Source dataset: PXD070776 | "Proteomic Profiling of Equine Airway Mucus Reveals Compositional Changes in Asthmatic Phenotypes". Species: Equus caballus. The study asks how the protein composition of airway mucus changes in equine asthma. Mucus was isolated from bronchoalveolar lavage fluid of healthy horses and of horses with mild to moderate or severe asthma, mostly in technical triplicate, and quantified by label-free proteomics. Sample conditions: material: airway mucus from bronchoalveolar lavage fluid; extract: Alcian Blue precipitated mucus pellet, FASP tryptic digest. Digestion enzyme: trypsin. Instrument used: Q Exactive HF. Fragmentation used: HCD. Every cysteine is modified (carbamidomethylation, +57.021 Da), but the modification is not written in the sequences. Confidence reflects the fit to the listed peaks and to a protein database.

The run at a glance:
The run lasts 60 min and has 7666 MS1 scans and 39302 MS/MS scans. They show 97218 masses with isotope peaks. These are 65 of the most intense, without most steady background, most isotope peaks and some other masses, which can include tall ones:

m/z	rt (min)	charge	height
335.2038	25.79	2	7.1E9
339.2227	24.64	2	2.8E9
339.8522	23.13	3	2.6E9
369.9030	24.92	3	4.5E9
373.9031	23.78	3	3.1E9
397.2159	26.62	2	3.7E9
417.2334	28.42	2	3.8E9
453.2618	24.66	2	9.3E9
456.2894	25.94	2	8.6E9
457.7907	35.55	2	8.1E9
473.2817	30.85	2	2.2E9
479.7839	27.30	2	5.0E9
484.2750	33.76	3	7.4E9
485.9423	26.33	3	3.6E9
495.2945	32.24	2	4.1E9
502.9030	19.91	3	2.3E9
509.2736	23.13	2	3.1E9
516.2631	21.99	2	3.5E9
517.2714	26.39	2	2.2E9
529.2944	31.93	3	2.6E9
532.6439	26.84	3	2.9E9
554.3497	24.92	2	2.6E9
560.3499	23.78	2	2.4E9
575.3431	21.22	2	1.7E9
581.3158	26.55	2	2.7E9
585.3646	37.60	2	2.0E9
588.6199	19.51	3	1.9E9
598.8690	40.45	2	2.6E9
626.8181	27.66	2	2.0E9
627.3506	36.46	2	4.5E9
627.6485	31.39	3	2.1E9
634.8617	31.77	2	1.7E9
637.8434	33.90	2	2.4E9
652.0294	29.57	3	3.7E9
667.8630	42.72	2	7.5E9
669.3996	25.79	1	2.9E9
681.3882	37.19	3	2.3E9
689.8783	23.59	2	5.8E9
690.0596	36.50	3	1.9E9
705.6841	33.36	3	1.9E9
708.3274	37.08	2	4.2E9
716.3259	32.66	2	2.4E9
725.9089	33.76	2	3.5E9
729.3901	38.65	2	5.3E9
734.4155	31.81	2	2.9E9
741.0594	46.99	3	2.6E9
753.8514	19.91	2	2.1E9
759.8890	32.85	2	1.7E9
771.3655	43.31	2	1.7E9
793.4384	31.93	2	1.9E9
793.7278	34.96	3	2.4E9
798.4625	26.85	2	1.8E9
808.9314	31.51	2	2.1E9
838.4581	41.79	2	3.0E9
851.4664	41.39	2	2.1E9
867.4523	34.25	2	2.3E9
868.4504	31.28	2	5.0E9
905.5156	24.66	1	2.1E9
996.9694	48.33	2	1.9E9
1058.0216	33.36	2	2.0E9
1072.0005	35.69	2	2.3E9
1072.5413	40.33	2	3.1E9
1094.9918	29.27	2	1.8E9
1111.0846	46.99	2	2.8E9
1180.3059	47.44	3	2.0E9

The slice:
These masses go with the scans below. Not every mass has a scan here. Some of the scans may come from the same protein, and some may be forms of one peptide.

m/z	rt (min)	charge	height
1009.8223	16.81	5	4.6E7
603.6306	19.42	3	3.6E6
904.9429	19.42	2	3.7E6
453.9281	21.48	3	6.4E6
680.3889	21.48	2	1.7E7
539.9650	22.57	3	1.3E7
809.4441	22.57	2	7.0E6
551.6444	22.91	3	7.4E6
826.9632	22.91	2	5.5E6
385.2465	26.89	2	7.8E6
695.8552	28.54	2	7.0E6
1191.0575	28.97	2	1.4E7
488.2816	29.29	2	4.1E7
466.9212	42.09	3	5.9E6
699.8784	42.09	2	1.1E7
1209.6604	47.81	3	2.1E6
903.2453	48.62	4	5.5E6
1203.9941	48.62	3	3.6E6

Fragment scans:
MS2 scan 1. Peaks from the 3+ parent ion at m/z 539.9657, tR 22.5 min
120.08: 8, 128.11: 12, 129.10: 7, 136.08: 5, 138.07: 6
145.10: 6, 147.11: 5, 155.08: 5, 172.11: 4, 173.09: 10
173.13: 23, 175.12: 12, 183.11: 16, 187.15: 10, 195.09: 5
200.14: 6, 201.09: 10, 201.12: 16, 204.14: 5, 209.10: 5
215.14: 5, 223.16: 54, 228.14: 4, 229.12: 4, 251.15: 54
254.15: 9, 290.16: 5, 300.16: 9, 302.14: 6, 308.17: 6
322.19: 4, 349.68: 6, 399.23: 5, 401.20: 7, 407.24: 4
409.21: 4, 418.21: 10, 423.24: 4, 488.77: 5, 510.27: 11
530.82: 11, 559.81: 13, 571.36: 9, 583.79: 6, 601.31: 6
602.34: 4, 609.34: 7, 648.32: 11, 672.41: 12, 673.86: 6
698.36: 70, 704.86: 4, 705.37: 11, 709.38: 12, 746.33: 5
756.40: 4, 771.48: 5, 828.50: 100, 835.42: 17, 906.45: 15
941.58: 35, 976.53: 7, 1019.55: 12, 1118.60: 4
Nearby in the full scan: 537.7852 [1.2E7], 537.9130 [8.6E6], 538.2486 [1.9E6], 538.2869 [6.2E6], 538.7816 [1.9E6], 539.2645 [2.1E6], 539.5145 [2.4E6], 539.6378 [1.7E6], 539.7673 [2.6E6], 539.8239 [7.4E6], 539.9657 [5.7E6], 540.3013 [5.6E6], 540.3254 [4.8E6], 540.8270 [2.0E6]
Fragment annotation:
175.12 y1+
172.11 y3++
601.31 y7+
698.36 y8+
349.68 y8++
835.42 y9+
418.21 y9++
906.45 y10+
1019.55 y11+
510.27 y11++
1118.60 y12+
559.81 y12++
609.34 y13++
709.38 y15++
201.12 b2+
401.20 b4+
673.86 b15++
409.21 y9-H2O++
183.11 b2-H2O+
254.15 b3-H2O+
173.13 a2+
300.16 int(AEV)
302.14 int(TAE)
322.19 int(LAH)
399.23 int(AEVV)
Likeliest peptide: VTAEVVLAHPGGGSAPR, confident, 99%

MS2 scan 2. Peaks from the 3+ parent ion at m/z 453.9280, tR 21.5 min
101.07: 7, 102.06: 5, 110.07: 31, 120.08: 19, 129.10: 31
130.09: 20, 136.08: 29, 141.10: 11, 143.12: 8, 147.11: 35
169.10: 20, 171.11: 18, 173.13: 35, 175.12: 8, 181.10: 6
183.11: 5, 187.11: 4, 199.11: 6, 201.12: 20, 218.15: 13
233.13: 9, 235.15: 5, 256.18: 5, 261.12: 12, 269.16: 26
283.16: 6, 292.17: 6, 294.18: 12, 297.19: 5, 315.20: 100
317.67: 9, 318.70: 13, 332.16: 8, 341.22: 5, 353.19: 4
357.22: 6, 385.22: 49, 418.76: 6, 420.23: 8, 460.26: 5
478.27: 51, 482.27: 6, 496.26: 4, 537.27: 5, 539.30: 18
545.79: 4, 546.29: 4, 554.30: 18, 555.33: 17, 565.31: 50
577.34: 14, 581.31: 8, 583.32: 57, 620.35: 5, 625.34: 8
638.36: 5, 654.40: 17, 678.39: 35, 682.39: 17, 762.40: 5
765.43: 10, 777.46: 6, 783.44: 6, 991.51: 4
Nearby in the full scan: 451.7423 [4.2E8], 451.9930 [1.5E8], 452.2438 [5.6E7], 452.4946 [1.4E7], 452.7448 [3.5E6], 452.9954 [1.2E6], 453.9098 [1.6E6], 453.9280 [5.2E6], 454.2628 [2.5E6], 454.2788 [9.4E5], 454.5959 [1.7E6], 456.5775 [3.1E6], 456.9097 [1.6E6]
Fragment annotation:
147.11 y1+
218.15 y2+
315.20 y3+
478.27 y4+
577.34 y5+
678.39 y6+
777.46 y7+
256.18 b2+
385.22 b3+
482.27 b4+
583.32 b5+
292.17 b5++
682.39 b6+
783.44 b7+
129.10 y1-H2O+
130.09 y1-NH3+
201.12 y2-NH3+
297.19 y3-H2O+
460.26 y4-H2O+
120.08 b2-NH3++
233.13 b4-NH3++
565.31 b5-H2O+
283.16 b5-H2O++
765.43 b7-H2O+
357.22 a3+
555.33 a5+
654.40 a6+
141.10 int(PA-CO)
169.10 int(PA)
171.11 int(PT-CO)
181.10 int(PT-H2O)
199.11 int(PT)
261.12 int(YP)
332.16 int(YPA)
102.06 E immonium
136.08 Y immonium
Likeliest peptide: RVEPTVTVYPAK, confident, 99%

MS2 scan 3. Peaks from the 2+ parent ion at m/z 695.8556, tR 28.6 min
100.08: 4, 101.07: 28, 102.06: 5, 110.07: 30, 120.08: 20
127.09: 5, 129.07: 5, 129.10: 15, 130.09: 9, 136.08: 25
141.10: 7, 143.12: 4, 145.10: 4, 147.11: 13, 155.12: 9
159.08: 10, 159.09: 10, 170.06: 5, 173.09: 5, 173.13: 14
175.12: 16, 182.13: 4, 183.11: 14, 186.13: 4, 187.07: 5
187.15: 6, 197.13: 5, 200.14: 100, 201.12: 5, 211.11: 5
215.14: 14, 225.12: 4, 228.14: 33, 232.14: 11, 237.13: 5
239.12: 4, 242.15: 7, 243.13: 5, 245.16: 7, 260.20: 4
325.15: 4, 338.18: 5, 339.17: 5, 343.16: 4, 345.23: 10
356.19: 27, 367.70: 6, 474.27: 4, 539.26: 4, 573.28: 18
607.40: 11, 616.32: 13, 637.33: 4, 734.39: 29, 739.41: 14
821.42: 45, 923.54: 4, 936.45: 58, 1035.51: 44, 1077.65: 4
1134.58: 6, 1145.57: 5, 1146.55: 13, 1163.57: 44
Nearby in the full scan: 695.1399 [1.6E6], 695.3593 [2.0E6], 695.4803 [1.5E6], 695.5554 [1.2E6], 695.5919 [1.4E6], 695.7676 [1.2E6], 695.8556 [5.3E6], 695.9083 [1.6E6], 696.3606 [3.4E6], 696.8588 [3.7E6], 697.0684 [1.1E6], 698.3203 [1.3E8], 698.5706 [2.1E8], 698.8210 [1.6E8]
Fragment annotation:
175.12 y1+
232.14 y2+
345.23 y3+
474.27 y4+
637.33 y5+
734.39 y6+
367.70 y6++
821.42 y7+
936.45 y8+
1035.51 y9+
1163.57 y10+
228.14 b2+
356.19 b3+
1145.57 y10-H2O+
1146.55 y10-NH3+
573.28 y10-H2O++
211.11 b2-NH3+
338.18 b3-H2O+
339.17 b3-NH3+
200.14 a2+
215.14 int(EI-CO)
225.12 int(EI-H2O)
242.15 int(IQ)
243.13 int(EI)
343.16 int(QVD)
101.07 Q immonium
102.06 E immonium
136.08 Y immonium
Likeliest peptide: NIQVDSPYEIGR, confident, 99%

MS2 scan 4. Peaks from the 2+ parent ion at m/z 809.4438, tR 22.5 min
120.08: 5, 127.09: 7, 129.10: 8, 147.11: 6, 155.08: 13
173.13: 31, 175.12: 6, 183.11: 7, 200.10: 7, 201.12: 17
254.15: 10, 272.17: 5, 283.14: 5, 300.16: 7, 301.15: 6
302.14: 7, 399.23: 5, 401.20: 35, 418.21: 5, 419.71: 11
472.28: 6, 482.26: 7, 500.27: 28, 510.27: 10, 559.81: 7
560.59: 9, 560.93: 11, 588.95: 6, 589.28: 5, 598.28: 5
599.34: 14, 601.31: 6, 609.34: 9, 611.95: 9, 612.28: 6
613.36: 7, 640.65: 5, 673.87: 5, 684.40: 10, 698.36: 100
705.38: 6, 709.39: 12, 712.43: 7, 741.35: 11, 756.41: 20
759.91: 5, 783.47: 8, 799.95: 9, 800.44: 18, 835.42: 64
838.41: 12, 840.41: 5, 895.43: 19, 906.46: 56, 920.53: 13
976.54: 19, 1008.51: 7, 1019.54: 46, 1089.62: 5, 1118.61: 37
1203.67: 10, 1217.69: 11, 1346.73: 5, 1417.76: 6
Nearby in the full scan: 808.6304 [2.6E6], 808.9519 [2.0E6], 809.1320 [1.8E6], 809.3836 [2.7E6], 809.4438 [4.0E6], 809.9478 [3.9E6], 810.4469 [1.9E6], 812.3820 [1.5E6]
Same neutral mass as scan 1, in a different charge state and at about the same time. The peaks in common include that scan's y9++, y10+, y11+, y11++, y12+, y12++, y13++ and y15++.
Fragment annotation:
175.12 y1+
601.31 y7+
698.36 y8+
835.42 y9+
418.21 y9++
906.46 y10+
1019.54 y11+
510.27 y11++
1118.61 y12+
559.81 y12++
1217.69 y13+
609.34 y13++
1417.76 y15+
709.39 y15++
759.91 y16++
201.12 b2+
401.20 b4+
500.27 b5+
599.34 b6+
712.43 b7+
783.47 b8+
920.53 b9+
1346.73 b15+
673.87 b15++
183.11 b2-H2O+
254.15 b3-H2O+
482.26 b5-H2O+
173.13 a2+
472.28 a5+
800.44 prec-H2O++
127.09 int(PG-CO)
155.08 int(PG)
300.16 int(AEV)
302.14 int(TAE)
399.23 int(AEVV)
Likeliest peptide: VTAEVVLAHPGGGSAPR, confident, 99%

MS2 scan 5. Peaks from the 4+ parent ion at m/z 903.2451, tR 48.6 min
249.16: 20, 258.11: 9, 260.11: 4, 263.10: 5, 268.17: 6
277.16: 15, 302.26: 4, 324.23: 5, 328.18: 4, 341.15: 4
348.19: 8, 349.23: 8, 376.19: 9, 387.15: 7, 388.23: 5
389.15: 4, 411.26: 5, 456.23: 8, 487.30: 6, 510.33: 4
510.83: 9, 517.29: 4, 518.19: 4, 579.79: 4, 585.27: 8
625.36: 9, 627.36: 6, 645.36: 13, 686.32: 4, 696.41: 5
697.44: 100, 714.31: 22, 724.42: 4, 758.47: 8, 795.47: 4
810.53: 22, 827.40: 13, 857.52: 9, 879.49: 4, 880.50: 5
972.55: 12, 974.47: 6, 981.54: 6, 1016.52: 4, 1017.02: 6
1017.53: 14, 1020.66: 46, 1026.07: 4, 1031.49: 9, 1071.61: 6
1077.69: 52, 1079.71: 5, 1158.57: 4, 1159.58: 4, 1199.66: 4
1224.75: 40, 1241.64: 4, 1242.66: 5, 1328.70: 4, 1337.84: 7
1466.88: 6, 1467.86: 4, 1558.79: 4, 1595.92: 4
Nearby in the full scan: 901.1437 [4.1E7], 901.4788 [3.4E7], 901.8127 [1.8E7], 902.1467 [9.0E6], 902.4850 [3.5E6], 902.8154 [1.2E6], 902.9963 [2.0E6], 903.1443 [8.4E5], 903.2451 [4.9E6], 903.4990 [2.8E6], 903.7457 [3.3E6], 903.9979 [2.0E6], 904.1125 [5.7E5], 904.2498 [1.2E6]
Fragment annotation:
388.23 y3+
487.30 y4+
697.44 y6+
349.23 y6++
810.53 y7+
1020.66 y9+
510.83 y9++
1077.69 y10+
1224.75 y11+
1337.84 y12+
1466.88 y13+
1595.92 y14+
1026.07 y18++
277.16 b2+
348.19 b3+
645.36 b6+
857.52 b8+
972.55 b9+
1071.61 b10+
1199.66 b11+
1328.70 b12+
1558.79 b14+
627.36 b6-H2O+
249.16 a2+
258.11 int(QE)
260.11 int(MQ)
268.17 int(GPI)
324.23 int(PIL)
387.15 int(QEE)
389.15 int(MQE)
411.26 int(PTVL)
456.23 int(PVMQ)
510.33 int(PTVLV)
518.19 int(MQEE)
585.27 int(PVMQE)
625.36 int(PTVLVD)
714.31 int(PVMQEE)
Likeliest peptide: YIAPTVLVDVQETEPVMQEEIFGPILPIVNVR as its M+1 isotope, confident, 99%

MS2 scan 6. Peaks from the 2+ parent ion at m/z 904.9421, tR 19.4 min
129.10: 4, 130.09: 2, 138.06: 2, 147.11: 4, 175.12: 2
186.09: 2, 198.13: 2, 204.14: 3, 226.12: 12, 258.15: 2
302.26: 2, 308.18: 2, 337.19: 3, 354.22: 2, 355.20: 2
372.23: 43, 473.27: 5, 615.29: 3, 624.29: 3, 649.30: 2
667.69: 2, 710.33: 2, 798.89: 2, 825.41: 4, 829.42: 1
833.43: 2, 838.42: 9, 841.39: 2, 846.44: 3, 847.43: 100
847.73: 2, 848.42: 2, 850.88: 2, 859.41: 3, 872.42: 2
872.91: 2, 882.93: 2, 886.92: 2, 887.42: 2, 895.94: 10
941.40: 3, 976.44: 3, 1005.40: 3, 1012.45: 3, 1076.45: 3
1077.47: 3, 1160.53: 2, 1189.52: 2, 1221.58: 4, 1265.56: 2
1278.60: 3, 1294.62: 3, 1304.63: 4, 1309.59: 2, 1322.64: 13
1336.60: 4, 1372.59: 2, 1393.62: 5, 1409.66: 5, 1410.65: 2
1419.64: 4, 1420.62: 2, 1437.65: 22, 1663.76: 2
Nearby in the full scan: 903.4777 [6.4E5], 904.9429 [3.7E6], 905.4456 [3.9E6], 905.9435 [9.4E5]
Fragment annotation:
147.11 y1+
372.23 y3+
473.27 y4+
833.43 y8+
798.89 y14++
847.43 y15++
976.44 b8+
1077.47 b9+
1265.56 b11+
1336.60 b12+
1437.65 b13+
129.10 y1-H2O+
130.09 y1-NH3+
258.15 y2-NH3+
355.20 y3-NH3+
838.42 y15-H2O++
624.29 b11-H2O++
1419.64 b13-H2O+
1420.62 b13-NH3+
710.33 b13-H2O++
1409.66 a13+
895.94 prec-H2O++
226.12 int(PQ)
Likeliest peptide: DPSYREEVTSTATPQK, confident, 99%

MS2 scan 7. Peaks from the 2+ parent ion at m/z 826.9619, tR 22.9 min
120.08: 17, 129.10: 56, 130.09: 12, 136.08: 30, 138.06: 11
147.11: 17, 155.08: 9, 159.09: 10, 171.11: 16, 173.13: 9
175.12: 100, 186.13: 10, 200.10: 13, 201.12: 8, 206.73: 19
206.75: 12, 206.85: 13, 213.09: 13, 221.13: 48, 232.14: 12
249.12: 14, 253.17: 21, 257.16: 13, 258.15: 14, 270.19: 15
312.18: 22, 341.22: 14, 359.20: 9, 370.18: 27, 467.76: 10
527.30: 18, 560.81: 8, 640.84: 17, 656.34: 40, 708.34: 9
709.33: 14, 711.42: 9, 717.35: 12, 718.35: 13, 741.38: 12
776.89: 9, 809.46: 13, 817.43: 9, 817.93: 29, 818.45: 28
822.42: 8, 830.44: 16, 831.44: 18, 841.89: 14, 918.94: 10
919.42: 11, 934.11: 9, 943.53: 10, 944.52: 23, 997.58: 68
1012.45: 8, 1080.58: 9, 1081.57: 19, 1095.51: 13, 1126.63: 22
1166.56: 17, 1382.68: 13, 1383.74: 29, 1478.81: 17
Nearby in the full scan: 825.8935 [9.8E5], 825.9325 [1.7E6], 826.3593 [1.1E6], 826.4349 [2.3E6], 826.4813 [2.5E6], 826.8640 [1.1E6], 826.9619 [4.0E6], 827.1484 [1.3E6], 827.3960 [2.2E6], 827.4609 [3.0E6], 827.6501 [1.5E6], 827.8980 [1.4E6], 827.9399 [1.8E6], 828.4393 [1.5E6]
Fragment annotation:
175.12 y1+
997.58 y9+
1126.63 y10+
1383.74 y12+
270.19 b2+
527.30 b4+
656.34 b5+
1081.57 b9+
640.84 b11++
1478.81 b13+
257.16 y2-NH3+
253.17 b2-NH3+
818.45 prec-NH3++
Likeliest peptide: LRQEEPQSLQAVVR, fairly confident, 90%

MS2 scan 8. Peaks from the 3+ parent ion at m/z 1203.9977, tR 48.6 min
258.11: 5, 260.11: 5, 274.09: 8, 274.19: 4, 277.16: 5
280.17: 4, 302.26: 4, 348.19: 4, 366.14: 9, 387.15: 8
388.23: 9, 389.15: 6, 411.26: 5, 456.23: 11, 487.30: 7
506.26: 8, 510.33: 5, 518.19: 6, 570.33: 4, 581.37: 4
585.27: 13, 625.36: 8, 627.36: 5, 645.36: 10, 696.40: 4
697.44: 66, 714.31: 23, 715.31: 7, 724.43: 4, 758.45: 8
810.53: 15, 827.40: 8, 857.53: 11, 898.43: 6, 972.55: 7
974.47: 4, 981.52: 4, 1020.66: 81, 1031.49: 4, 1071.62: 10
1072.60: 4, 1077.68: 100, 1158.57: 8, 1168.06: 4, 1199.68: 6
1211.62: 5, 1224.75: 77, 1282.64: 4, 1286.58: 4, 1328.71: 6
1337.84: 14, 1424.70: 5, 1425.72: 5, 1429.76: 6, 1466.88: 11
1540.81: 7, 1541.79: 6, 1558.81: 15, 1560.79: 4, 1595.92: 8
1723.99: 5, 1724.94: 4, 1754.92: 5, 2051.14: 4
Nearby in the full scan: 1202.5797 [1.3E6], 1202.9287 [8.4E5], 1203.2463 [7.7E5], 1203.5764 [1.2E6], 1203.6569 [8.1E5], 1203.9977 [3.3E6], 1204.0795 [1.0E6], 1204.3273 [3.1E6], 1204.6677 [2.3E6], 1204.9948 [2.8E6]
Fragment annotation:
274.19 y2+
388.23 y3+
487.30 y4+
697.44 y6+
810.53 y7+
1020.66 y9+
1077.68 y10+
1224.75 y11+
1337.84 y12+
1466.88 y13+
1595.92 y14+
1723.99 y15+
2051.14 y18+
277.16 b2+
348.19 b3+
645.36 b6+
758.45 b7+
857.53 b8+
972.55 b9+
1071.62 b10+
1199.68 b11+
1328.71 b12+
1429.76 b13+
1558.81 b14+
1754.92 b16+
627.36 b6-H2O+
1540.81 b14-H2O+
1541.79 b14-NH3+
258.11 int(QE)
260.11 int(MQ)
387.15 int(QEE)
389.15 int(MQE)
411.26 int(PTVL)
456.23 int(PVMQ)
510.33 int(PTVLV)
518.19 int(MQEE)
585.27 int(PVMQE)
625.36 int(PTVLVD)
714.31 int(PVMQEE)
Likeliest peptide: YIAPTVLVDVQETEPVMQEEIFGPILPIVNVR as its M+1 isotope, confident, 99%

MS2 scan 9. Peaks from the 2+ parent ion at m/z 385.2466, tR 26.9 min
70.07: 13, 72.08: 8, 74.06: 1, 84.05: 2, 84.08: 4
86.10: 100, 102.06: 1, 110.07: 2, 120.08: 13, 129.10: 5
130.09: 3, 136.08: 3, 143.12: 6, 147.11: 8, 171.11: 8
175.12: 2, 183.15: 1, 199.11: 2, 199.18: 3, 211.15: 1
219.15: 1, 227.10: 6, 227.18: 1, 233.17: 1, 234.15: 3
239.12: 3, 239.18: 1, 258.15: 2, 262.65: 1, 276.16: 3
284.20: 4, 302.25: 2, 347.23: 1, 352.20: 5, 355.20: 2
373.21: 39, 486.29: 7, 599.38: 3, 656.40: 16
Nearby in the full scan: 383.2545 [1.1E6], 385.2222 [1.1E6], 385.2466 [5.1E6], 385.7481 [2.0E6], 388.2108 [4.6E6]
Fragment annotation:
147.11 y1+
276.16 y2+
373.21 y3+
486.29 y4+
599.38 y5+
656.40 y6+
171.11 b2+
284.20 b3+
129.10 y1-H2O+
130.09 y1-NH3+
258.15 y2-H2O+
355.20 y3-H2O+
143.12 a2+
183.15 int(LP-CO)
199.11 int(PE-CO)
199.18 int(LL-CO)
211.15 int(LP)
227.10 int(PE)
227.18 int(LL)
70.07 P immonium
84.05 E-H2O immonium
84.08 K-NH3 immonium
86.10 L/I immonium
102.06 E immonium
Likeliest peptide: LGLLPEK, confident, 99%

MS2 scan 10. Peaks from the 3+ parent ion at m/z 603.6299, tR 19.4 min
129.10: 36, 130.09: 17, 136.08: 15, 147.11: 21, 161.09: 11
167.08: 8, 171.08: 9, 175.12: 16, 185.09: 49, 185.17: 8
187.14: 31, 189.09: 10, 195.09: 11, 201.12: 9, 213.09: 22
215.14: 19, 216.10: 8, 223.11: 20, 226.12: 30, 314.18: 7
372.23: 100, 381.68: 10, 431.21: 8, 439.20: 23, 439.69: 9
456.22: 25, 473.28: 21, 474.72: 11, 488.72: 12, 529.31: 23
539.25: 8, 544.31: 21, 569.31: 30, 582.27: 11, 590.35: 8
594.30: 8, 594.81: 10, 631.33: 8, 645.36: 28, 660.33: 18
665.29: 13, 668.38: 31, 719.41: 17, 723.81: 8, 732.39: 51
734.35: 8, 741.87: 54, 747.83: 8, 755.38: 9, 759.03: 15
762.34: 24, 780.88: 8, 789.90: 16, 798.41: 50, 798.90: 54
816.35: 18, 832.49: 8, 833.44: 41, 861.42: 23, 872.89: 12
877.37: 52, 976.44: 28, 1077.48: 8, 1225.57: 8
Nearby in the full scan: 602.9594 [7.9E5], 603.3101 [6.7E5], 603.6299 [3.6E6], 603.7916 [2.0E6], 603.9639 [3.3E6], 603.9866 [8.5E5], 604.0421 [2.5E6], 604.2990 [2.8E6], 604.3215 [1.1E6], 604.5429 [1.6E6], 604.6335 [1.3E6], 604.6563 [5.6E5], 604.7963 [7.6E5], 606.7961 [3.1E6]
The same neutral mass as scan 6, in a different charge state and at about the same time. The peaks in common include scan 6's b8+, b9+, y1+, y3+, y4+, y8+ and y14++.
Fragment annotation:
147.11 y1+
372.23 y3+
473.28 y4+
544.31 y5+
645.36 y6+
732.39 y7+
833.44 y8+
755.38 y13++
798.90 y14++
213.09 b2+
877.37 b7+
439.20 b7++
976.44 b8+
488.72 b8++
1077.48 b9+
539.25 b9++
129.10 y1-H2O+
130.09 y1-NH3+
314.18 y6-H2O++
789.90 y14-H2O++
185.09 a2+
161.09 int(TS-CO)
171.08 int(TS-H2O)
189.09 int(TS)
201.12 int(VT)
226.12 int(PQ)
762.34 int(PSYREE)
136.08 Y immonium
Likeliest peptide: DPSYREEVTSTATPQK, confident, 99%

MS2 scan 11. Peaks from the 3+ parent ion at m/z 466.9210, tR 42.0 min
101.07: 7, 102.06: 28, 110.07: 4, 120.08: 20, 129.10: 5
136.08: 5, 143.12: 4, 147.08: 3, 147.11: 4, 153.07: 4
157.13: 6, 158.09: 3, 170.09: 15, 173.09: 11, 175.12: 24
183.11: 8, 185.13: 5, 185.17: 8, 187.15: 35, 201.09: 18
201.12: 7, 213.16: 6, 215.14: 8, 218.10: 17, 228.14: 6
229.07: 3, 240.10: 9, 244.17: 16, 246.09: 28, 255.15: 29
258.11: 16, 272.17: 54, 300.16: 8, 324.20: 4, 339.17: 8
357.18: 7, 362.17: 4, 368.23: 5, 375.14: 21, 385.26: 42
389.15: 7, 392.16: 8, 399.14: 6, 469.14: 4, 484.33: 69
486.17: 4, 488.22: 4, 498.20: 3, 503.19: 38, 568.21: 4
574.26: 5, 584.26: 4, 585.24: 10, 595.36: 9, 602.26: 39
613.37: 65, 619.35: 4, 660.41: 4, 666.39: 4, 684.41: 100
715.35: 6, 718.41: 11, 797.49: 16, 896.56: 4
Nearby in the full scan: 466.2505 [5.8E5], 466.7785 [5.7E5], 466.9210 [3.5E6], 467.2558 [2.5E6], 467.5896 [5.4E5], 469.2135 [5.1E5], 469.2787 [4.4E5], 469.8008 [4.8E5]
Fragment annotation:
175.12 y1+
272.17 y2+
385.26 y3+
484.33 y4+
613.37 y5+
684.41 y6+
797.49 y7+
896.56 y8+
246.09 b2+
375.14 b3+
503.19 b4+
602.26 b5+
715.35 b6+
158.09 y1-NH3+
255.15 y2-NH3+
368.23 y3-NH3+
595.36 y5-H2O+
666.39 y6-H2O+
229.07 b2-NH3+
486.17 b4-NH3+
584.26 b5-H2O+
585.24 b5-NH3+
218.10 a2+
574.26 a5+
157.13 int(LA-CO)
173.09 int(AE-CO)
185.13 int(LA)
185.17 int(VL-CO)
201.09 int(AE)
213.16 int(VL)
228.14 int(QV)
240.10 int(EQ-H2O)
258.11 int(EQ)
300.16 int(AEV)
339.17 int(EQV-H2O)
357.18 int(EQV)
389.15 int(MEQ)
488.22 int(MEQV)
101.07 Q immonium
102.06 E immonium
Likeliest peptide: NMEQVLAEVLPR, confident, 99%

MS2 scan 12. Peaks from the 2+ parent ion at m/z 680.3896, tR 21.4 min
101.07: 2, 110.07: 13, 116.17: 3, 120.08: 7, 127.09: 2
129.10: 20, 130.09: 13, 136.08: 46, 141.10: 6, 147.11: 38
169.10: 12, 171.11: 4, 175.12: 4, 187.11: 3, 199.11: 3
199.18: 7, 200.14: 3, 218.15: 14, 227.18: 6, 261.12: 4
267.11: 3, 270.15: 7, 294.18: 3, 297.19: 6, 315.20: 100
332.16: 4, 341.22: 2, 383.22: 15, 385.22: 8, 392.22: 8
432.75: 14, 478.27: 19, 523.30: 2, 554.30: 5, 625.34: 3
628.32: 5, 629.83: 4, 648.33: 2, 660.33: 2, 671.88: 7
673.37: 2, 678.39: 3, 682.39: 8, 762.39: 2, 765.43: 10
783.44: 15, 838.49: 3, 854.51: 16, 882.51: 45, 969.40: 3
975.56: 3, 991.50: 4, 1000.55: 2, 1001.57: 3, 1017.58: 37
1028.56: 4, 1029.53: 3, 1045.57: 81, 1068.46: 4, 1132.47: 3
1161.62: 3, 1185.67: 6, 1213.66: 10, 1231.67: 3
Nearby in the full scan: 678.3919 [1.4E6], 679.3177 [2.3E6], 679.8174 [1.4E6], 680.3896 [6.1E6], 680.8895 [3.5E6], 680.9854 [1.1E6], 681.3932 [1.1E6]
Same neutral mass as scan 2, in a different charge state and at about the same time. Recurring here: that scan's b3+, b6+, b7+, y1+, y2+, y3+, y4+ and y6+.
Fragment annotation:
147.11 y1+
218.15 y2+
315.20 y3+
478.27 y4+
678.39 y6+
975.56 y9+
385.22 b3+
682.39 b6+
783.44 b7+
392.22 b7++
882.51 b8+
1045.57 b9+
523.30 b9++
1213.66 b11+
129.10 y1-H2O+
130.09 y1-NH3+
200.14 y2-H2O+
297.19 y3-H2O+
1185.67 y11-H2O+
765.43 b7-H2O+
383.22 b7-H2O++
432.75 b8-H2O++
854.51 a8+
1017.58 a9+
671.88 prec-NH3++
141.10 int(PA-CO)
169.10 int(PA)
171.11 int(PT-CO)
199.11 int(PT)
261.12 int(YP)
332.16 int(YPA)
136.08 Y immonium
Likeliest peptide: RVEPTVTVYPAK, confident, 99%

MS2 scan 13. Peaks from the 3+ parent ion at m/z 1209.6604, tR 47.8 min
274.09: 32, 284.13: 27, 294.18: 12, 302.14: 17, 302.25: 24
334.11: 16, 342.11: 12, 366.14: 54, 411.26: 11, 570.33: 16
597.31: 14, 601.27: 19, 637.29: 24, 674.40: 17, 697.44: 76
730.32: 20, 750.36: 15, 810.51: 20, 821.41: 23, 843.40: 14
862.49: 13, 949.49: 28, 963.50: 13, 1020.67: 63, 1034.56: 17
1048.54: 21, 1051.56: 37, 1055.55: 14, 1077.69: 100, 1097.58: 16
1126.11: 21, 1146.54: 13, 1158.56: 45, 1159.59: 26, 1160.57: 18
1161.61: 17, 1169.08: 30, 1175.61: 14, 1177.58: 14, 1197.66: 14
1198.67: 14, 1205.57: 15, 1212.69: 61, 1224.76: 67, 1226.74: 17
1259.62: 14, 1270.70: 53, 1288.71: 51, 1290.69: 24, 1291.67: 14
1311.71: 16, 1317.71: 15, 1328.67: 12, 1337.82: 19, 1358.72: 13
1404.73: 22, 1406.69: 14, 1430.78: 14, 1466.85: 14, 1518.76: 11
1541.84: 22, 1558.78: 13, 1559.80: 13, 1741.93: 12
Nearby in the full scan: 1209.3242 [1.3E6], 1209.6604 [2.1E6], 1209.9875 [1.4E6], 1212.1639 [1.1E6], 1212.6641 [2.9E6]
Fragment annotation:
697.44 y6+
810.51 y7+
1020.67 y9+
1077.69 y10+
1224.76 y11+
1337.82 y12+
1466.85 y13+
862.49 y15++
1558.78 b14+
Likeliest peptide: YIAPTVLVDVQETEPVM[Oxidation]QEEIFGPILPIVNVR as its M+2 isotope, leaning, 75% / YIAPTVLVDVQETEP[Oxidation]VMQEEIFGPILPIVNVR as its M+2 isotope, doubtful, 5% / other, doubtful, 20%

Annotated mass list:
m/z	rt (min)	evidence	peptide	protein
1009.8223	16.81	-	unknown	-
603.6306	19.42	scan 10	DPSYREEVTSTATPQK	PML
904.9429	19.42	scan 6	DPSYREEVTSTATPQK	PML
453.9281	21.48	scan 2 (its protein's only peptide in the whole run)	RVEPTVTVYPAK	Ig-like domain-containing protein (A0A3Q2H419) (rests on one peptide)
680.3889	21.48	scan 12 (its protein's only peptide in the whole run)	RVEPTVTVYPAK	Ig-like domain-containing protein (A0A3Q2H419) (rests on one peptide)
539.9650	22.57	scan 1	VTAEVVLAHPGGGSAPR	RPN1
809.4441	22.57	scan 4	VTAEVVLAHPGGGSAPR	RPN1
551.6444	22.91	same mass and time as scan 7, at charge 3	LRQEEPQSLQAVVR	PML
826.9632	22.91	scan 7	LRQEEPQSLQAVVR	PML
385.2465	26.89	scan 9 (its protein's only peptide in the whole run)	LGLLPEK	B3GNT2 (rests on one peptide)
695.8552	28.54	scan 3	NIQVDSPYEIGR	RPN1
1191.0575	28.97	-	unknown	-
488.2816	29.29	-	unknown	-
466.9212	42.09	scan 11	NMEQVLAEVLPR	ALDH3B1
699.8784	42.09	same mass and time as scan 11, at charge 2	NMEQVLAEVLPR	ALDH3B1
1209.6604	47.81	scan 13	YIAPTVLVDVQETEPVM[Oxidation]QEEIFGPILPIVNVR as its M+2 isotope (uncertain)	ALDH3B1, if the peptide is right
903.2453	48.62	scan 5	YIAPTVLVDVQETEPVMQEEIFGPILPIVNVR as its M+1 isotope	ALDH3B1
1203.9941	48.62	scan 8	YIAPTVLVDVQETEPVMQEEIFGPILPIVNVR as its M+1 isotope	ALDH3B1

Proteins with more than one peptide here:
- Scans 1, 3 and 4: 2 peptides of Dolichyl-diphosphooligosaccharide--protein glycosyltransferase subunit 1 (RPN1, A0A3Q2HGV6). These scans cover residues 51-67 and 382-393 of its 625 residues.
- Scans 5, 8 and 11: 2 peptides of aldehyde dehydrogenase [NAD(P)(+)] (ALDH3B1, A0A9L0R9X0). These scans cover residues 254-265 and 424-455 of its 577 residues. Scan 13 may belong here too.
- Scans 6, 7 and 10: 2 peptides of Protein PML (PML, F7BQ20). These scans cover residues 359-372 and 461-476 of its 881 residues.